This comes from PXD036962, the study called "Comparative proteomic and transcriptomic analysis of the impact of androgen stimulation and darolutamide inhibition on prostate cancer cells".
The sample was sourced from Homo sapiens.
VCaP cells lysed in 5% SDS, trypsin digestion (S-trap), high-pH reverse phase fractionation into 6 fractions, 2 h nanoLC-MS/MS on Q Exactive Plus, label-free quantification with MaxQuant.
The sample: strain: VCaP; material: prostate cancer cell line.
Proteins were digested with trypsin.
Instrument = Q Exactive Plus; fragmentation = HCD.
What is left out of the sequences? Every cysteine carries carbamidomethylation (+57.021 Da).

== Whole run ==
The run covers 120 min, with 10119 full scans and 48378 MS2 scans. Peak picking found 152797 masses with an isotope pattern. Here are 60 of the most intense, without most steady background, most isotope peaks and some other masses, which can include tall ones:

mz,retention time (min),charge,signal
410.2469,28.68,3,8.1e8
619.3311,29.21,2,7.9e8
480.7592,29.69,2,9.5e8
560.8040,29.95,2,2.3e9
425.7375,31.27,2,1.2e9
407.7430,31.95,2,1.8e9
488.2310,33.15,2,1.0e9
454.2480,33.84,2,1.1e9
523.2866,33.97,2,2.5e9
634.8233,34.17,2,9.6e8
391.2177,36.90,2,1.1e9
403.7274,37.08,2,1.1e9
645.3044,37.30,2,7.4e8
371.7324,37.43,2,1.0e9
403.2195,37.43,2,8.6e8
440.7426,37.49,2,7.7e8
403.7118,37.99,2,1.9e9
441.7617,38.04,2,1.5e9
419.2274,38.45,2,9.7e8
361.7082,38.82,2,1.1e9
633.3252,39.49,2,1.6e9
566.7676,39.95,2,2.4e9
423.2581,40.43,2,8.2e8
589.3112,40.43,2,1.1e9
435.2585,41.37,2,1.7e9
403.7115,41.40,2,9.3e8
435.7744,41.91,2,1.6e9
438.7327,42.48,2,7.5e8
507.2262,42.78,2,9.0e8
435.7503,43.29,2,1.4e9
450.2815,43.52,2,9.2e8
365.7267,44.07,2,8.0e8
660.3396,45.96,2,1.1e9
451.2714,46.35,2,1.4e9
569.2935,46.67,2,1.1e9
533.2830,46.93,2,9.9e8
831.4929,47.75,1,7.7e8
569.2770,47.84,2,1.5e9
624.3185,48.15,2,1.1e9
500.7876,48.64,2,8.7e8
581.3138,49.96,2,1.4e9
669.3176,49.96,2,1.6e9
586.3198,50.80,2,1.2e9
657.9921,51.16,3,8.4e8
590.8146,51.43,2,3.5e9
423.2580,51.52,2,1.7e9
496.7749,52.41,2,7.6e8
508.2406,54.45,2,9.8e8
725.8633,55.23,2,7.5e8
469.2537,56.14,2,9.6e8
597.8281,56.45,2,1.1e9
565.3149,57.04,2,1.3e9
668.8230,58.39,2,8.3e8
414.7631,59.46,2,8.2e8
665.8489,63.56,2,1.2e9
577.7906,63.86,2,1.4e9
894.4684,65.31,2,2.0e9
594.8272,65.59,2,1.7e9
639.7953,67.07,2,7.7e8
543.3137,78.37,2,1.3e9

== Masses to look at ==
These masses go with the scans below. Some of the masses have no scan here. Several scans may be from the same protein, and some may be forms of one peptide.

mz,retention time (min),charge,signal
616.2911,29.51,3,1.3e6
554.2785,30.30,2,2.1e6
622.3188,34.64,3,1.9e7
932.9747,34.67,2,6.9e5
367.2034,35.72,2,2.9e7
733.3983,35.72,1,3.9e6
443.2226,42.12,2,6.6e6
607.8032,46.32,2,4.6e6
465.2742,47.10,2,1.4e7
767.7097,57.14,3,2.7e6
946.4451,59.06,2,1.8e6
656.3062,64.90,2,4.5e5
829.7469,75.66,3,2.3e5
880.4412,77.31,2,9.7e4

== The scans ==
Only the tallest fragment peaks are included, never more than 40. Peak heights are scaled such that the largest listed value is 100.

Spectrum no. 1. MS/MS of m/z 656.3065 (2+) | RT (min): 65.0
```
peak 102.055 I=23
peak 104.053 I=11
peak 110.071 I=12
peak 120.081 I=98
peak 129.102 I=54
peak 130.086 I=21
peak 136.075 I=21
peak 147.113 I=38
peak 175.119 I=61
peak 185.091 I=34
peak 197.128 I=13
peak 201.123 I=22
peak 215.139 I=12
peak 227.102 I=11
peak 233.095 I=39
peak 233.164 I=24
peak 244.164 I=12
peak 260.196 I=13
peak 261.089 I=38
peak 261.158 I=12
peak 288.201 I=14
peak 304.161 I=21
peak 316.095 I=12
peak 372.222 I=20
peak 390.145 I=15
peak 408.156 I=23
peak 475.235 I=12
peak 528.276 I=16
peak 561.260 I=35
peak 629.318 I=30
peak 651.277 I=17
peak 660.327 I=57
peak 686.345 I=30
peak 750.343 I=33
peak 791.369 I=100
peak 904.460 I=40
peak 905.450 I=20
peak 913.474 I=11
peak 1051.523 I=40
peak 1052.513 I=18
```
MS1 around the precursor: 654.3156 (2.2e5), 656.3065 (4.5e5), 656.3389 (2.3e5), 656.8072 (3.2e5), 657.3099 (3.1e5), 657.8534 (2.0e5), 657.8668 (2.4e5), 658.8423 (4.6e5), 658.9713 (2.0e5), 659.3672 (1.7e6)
What it could be:
1) EMFIMVQEER (0.99)
Peaks accounted for: {"791.37": "y6", "120.08": "immonium F", "175.12": "y1", "660.33": "y5", "1051.52": "y8", "904.46": "y7", "233.10": "a2", "261.09": "b2", "561.26": "y4", "233.16": "FI-CO internal", "102.06": "a1", "408.16": "b3", "304.16": "y2", "390.15": "b3-H2O", "261.16": "FI internal", "104.05": "immonium M"}

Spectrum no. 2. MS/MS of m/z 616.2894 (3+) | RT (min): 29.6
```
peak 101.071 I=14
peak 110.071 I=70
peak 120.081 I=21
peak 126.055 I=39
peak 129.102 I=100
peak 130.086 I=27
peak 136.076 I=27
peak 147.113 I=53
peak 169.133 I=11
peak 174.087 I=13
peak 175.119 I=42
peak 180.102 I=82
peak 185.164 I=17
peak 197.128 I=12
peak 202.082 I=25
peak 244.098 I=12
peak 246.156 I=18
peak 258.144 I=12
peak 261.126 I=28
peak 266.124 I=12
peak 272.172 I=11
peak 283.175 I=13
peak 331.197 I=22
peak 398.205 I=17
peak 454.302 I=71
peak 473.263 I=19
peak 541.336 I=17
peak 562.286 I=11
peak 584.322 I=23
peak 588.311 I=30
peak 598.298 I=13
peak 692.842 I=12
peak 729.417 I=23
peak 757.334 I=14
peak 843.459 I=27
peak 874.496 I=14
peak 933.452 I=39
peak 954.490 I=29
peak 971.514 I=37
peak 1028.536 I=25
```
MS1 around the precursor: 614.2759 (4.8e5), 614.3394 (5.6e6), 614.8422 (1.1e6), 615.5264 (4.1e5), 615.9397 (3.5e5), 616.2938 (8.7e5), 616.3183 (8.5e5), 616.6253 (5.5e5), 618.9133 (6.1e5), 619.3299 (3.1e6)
What it could be:
1) NSNFSVQHPSSTSPTEK (0.90)
Peaks accounted for: {"129.10": "y1-H2O", "180.10": "y3-H2O++", "110.07": "immonium H", "147.11": "y1", "933.45": "y9", "130.09": "y1-NH3", "202.08": "b2", "120.08": "immonium F", "101.07": "immonium Q", "174.09": "a2", "258.14": "y2-H2O", "692.84": "y13++"}

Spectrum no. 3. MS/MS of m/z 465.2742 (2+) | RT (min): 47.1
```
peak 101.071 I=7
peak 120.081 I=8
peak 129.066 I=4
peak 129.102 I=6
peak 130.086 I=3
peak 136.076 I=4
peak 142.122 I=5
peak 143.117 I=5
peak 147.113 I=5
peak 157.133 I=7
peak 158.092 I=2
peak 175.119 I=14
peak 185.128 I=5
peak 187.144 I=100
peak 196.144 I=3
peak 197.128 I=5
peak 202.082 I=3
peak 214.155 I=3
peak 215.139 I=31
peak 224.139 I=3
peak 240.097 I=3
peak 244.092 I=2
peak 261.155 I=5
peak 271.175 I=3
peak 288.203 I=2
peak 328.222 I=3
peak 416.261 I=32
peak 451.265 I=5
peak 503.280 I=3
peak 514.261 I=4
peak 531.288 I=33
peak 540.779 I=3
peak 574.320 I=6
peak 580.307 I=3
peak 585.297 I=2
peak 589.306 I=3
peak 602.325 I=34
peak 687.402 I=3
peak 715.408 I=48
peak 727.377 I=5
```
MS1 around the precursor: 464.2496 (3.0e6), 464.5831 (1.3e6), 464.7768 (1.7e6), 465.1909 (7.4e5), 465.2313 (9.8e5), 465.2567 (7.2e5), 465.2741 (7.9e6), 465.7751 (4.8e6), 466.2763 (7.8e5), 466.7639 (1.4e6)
What it could be:
1) TLLRPSDK (0.80)
Peaks accounted for: {"187.14": "a2", "715.41": "y6", "602.33": "y5", "215.14": "b2", "129.10": "y1-H2O", "197.13": "b2-H2O", "147.11": "y1", "328.22": "b3", "130.09": "y1-NH3", "585.30": "y5-NH3"}

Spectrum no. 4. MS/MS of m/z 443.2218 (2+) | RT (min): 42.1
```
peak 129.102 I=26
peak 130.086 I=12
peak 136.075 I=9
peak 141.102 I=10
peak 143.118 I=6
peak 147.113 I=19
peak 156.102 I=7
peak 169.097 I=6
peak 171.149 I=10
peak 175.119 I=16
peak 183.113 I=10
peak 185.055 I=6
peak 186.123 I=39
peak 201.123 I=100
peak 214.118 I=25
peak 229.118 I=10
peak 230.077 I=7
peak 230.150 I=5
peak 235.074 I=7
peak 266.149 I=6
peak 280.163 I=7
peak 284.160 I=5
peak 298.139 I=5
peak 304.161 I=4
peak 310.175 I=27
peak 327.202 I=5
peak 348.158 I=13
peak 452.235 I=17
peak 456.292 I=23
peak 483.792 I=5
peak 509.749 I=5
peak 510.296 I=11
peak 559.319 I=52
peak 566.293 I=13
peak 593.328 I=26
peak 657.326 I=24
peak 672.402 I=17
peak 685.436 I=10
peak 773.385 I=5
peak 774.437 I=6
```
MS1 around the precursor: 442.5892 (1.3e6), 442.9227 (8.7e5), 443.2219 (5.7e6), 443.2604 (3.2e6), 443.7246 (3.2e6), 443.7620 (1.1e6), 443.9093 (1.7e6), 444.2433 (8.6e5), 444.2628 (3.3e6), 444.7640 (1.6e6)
What it could be:
1) DIM[Oxidation]SIYK (0.98)
Peaks accounted for: {"201.12": "a2", "310.18": "y2", "129.10": "y1-H2O", "593.33": "y5-CH4SO", "657.33": "y5", "147.11": "y1", "348.16": "a3", "130.09": "y1-NH3", "510.30": "y4", "229.12": "b2", "136.08": "immonium Y"}

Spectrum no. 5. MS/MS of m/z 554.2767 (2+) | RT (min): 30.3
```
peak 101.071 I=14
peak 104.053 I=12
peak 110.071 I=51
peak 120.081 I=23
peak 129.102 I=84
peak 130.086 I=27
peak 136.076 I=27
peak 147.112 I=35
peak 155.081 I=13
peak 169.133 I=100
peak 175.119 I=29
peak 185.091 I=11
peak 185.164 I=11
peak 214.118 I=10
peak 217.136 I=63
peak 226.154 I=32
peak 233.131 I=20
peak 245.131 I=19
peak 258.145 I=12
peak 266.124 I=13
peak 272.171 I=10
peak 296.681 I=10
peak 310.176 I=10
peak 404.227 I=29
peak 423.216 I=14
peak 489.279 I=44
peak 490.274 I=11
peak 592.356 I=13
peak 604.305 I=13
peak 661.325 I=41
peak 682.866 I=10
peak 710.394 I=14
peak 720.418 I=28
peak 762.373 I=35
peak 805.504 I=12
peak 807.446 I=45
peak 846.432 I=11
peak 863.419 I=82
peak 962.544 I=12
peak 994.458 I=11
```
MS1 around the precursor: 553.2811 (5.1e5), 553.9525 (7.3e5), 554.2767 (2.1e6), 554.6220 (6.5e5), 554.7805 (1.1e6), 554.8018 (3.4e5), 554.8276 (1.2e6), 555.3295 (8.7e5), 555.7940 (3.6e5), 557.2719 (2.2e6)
What it could be:
1) LMTTGN[Deamidated]NTVR (0.95)
Peaks accounted for: {"863.42": "y8", "217.14": "a2", "489.28": "y4", "661.33": "y6", "762.37": "y7", "175.12": "y1", "245.13": "b2", "604.31": "y5", "104.05": "immonium M", "994.46": "y9"}

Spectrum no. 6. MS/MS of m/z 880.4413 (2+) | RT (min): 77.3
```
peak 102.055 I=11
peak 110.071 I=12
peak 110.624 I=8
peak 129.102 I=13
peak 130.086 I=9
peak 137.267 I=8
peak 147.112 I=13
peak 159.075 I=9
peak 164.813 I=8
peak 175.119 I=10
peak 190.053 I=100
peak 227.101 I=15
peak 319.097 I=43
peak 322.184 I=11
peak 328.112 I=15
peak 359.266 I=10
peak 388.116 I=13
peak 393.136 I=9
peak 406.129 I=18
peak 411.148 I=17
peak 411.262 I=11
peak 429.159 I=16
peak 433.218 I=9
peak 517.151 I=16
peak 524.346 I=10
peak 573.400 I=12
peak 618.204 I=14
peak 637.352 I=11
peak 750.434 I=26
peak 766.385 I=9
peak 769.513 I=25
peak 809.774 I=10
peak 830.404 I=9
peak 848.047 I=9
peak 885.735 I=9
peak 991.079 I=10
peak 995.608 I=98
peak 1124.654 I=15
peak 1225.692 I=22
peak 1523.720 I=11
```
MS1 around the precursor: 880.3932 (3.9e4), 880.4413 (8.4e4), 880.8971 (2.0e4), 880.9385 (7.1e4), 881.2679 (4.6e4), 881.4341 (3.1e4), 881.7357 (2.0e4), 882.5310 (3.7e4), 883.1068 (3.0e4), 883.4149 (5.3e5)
What it could be:
1) [Acetyl]-M[Oxidation]ESETEPEPVTLLVK (0.99)
Peaks accounted for: {"190.05": "b1", "995.61": "y9", "319.10": "b2", "769.51": "y7", "1225.69": "y11", "406.13": "b3", "517.15": "b4-H2O", "1124.65": "y10", "227.10": "EP internal", "618.20": "b5-H2O", "388.12": "b3-H2O", "147.11": "y1", "129.10": "y1-H2O", "573.40": "y5", "411.26": "PVTL internal", "102.06": "immonium E", "637.35": "PEPVTL internal", "524.35": "PVTLL internal", "359.27": "y3", "130.09": "y1-NH3"}

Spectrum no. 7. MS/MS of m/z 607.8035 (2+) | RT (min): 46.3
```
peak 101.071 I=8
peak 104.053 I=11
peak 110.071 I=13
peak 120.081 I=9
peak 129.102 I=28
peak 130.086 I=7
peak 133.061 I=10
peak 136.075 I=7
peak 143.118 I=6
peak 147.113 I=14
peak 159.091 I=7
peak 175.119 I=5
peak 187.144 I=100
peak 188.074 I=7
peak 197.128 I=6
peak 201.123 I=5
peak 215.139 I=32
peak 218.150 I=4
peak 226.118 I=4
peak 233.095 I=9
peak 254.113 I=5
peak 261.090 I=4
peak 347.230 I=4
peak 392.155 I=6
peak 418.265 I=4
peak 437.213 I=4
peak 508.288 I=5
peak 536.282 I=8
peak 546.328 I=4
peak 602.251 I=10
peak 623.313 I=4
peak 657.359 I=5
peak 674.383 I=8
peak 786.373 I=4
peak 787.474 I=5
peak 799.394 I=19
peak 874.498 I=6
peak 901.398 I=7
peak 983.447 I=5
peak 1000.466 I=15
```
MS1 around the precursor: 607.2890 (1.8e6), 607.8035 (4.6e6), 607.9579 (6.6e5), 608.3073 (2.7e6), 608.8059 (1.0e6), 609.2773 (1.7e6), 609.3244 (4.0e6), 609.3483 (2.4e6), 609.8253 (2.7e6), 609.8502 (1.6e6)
What it could be:
1) TIVDALHSTSGN (0.90)
Peaks accounted for: {"187.14": "a2", "215.14": "b2", "1000.47": "y10", "110.07": "immonium H", "602.25": "y6", "133.06": "y1", "901.40": "y9", "197.13": "b2-H2O", "983.45": "y10-NH3", "437.21": "DALH internal", "786.37": "y8"}

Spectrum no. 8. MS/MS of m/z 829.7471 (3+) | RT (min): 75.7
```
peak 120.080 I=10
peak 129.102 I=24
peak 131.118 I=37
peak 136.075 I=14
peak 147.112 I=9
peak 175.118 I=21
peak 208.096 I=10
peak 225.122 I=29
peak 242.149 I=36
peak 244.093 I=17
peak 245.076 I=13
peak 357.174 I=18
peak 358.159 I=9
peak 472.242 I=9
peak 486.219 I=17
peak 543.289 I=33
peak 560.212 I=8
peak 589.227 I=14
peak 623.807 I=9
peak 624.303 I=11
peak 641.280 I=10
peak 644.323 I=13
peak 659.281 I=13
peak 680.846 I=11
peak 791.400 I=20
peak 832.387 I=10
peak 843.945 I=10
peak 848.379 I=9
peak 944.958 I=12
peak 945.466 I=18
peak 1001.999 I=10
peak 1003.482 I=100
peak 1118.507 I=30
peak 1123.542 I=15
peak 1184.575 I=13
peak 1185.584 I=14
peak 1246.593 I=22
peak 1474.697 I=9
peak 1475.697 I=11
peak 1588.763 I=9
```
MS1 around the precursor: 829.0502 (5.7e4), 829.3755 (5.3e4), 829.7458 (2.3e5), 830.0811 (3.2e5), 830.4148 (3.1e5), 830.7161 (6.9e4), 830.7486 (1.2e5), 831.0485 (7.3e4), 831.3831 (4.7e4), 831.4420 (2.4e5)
What it could be:
1) LQDELSDVIDIKDPDFTPAAER (0.99)
Peaks accounted for: {"1003.48": "y9", "242.15": "b2", "543.29": "y5", "1118.51": "y10", "225.12": "b2-NH3", "1246.59": "y11", "175.12": "y1", "791.40": "y7", "357.17": "b3", "945.47": "y17++ isotope", "486.22": "b4", "244.09": "QD internal", "1123.54": "y20++", "245.08": "DE internal", "944.96": "y17++", "1475.70": "y13 isotope", "624.30": "y11++ isotope", "120.08": "immonium F", "843.95": "y15++", "358.16": "DEL internal", "472.24": "DIKD internal", "1474.70": "y13", "623.81": "y11++"}

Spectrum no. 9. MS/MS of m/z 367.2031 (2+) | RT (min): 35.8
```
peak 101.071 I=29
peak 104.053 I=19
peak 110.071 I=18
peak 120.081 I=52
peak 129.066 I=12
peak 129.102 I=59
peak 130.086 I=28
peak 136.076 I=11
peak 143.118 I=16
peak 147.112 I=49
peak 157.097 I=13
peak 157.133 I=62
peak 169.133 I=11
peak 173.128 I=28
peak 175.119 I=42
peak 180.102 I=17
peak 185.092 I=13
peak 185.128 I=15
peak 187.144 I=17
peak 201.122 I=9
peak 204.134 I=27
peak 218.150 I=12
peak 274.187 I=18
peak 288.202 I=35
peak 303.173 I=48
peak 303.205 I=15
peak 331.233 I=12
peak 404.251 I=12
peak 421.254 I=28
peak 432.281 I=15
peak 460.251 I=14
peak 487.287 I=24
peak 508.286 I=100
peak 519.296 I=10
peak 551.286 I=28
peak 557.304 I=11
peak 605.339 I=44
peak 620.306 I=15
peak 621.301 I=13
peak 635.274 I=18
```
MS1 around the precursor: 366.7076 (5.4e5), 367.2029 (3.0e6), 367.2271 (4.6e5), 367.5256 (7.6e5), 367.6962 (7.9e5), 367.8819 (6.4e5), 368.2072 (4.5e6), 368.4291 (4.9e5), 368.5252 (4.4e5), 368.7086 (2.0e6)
What it could be:
1) GAPSFVR (0.85)
Peaks accounted for: {"508.29": "y4", "120.08": "immonium F", "303.17": "y5++", "605.34": "y5", "175.12": "y1", "101.07": "a2", "421.25": "y3", "274.19": "y2", "129.07": "b2"}

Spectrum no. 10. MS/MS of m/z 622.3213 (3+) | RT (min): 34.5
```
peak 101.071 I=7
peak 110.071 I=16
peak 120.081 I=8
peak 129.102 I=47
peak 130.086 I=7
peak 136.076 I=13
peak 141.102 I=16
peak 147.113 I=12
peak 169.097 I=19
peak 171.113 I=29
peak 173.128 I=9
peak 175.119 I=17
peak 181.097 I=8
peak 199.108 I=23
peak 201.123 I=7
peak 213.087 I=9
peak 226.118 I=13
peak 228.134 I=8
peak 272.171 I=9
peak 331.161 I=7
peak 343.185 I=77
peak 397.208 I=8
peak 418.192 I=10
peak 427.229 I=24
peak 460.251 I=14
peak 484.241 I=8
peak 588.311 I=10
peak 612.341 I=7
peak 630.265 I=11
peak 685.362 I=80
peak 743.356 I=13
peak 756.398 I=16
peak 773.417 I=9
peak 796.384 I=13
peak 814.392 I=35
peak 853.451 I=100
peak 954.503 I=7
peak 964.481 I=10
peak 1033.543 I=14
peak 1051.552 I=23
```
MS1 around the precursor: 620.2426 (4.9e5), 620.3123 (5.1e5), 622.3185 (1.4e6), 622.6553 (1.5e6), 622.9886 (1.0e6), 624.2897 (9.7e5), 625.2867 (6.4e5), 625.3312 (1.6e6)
What it could be:
1) SDKSPDLAPTPAPQSTPR (0.99)
Peaks accounted for: {"853.45": "y8", "685.36": "y6", "343.19": "y6++", "814.39": "b8", "171.11": "PT-CO internal", "427.23": "y8++", "1051.55": "y10", "199.11": "PT internal", "169.10": "AP internal", "175.12": "y1", "756.40": "y7", "141.10": "AP-CO internal", "1033.54": "y10-H2O", "460.25": "y4", "796.38": "b8-H2O", "743.36": "b7", "226.12": "PQ internal", "588.31": "y5", "418.19": "b4", "272.17": "y2", "213.09": "PD internal", "397.21": "PDLA internal", "181.10": "PT-H2O internal", "954.50": "y9", "331.16": "b3", "101.07": "immonium Q"}

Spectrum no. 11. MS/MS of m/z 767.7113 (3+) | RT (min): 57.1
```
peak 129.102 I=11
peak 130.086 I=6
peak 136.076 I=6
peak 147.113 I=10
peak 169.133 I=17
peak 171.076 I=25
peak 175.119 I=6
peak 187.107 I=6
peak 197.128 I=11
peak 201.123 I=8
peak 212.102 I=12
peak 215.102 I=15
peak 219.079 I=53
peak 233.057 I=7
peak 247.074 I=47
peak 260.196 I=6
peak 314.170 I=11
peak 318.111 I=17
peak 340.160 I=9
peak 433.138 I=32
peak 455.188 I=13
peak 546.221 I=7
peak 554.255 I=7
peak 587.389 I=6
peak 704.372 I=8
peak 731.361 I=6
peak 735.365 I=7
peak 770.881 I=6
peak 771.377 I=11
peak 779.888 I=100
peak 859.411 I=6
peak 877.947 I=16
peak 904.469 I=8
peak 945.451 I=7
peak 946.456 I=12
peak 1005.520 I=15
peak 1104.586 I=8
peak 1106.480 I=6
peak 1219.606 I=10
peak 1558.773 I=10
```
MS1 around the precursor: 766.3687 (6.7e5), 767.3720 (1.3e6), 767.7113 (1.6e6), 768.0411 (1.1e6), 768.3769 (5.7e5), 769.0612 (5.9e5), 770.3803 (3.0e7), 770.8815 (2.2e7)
What it could be:
1) DMADLPVPNQDVTSDDKQALK picked at isotope +1 (0.99)
Peaks accounted for: {"779.89": "y14++", "219.08": "a2", "247.07": "b2", "433.14": "b4", "169.13": "PV-CO internal", "318.11": "b3", "877.95": "y16++", "215.10": "DV internal", "1005.52": "y9", "455.19": "PNQD internal", "212.10": "PN internal", "129.10": "y1-H2O", "197.13": "PV internal", "771.38": "y14-NH3++", "147.11": "y1", "1219.61": "y11", "1558.77": "y14", "340.16": "PNQ internal", "201.12": "VT internal", "1104.59": "y10", "904.47": "y8", "554.26": "PNQDV internal", "546.22": "b5", "587.39": "y5", "731.36": "y13++", "187.11": "DV-CO internal", "260.20": "y2", "770.88": "y14-H2O++", "130.09": "y1-NH3"}

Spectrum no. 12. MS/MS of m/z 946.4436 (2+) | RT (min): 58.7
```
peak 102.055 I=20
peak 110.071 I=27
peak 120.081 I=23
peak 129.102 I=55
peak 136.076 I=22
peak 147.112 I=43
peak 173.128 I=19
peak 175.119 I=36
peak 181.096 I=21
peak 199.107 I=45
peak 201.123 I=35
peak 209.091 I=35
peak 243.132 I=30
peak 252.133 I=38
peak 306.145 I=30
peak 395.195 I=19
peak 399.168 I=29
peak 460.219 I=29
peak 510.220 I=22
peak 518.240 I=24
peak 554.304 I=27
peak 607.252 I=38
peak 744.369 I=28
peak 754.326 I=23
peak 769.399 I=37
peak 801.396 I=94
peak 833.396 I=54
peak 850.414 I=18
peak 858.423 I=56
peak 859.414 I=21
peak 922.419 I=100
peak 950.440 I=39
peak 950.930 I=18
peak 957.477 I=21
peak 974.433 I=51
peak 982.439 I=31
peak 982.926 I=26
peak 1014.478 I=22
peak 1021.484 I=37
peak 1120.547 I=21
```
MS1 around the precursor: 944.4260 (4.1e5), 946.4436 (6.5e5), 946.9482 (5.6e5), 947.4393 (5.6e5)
What it could be:
1) EPPPGM[Oxidation]FVVPDTVDM[Oxidation]TK (0.90)
Peaks accounted for: {"922.42": "y8", "801.40": "y15-CH4SO++", "858.42": "y8-CH4SO", "129.10": "y1-H2O", "833.40": "y15++", "199.11": "a2", "147.11": "y1", "252.13": "PPG internal", "607.25": "b6-H2O", "1021.48": "y9", "209.09": "b2-H2O", "306.15": "b3-H2O", "460.22": "b5-H2O", "399.17": "PPGM[Oxidation] internal", "120.08": "immonium F", "754.33": "b7-H2O", "510.22": "y4", "1120.55": "y10", "102.06": "a1", "395.20": "y3"}

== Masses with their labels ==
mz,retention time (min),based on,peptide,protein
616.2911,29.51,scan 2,NSNFSVQHPSSTSPTEK,ERCC6
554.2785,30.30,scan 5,LMTTGN[Deamidated]NTVR,UBE2Z
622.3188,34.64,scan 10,SDKSPDLAPTPAPQSTPR,EIF2A
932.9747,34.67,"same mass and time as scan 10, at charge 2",SDKSPDLAPTPAPQSTPR,EIF2A
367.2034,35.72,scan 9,GAPSFVR,EIF2A
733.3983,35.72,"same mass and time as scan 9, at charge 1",GAPSFVR,EIF2A
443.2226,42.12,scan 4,DIM[Oxidation]SIYK,UBE2Z
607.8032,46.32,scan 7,TIVDALHSTSGN,IFT74
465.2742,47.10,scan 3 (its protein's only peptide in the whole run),TLLRPSDK (uncertain),"EFHB, if the peptide is right (rests on one peptide)"
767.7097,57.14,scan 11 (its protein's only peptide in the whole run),DMADLPVPNQDVTSDDKQALK picked at isotope +1,REPS2 (rests on one peptide)
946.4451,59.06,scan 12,EPPPGM[Oxidation]FVVPDTVDM[Oxidation]TK,UBE2Z
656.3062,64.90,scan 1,EMFIMVQEER,KDM5C (or a close relative)
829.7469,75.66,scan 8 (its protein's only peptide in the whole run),LQDELSDVIDIKDPDFTPAAER,SHQ1 (rests on one peptide)
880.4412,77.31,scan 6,[Acetyl]-M[Oxidation]ESETEPEPVTLLVK,HERPUD1

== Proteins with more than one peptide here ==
- Scans 4, 5 and 12: 3 peptides of Ubiquitin-conjugating enzyme E2 Z (UBE2Z, Q9H832). These scans cover residues 107-130 and 167-176 of its 354 residues.
- Scans 9 and 10: 2 peptides of Eukaryotic translation initiation factor 2A (EIF2A, Q9BY44). These scans cover residues 193-199 and 503-520 of its 585 residues.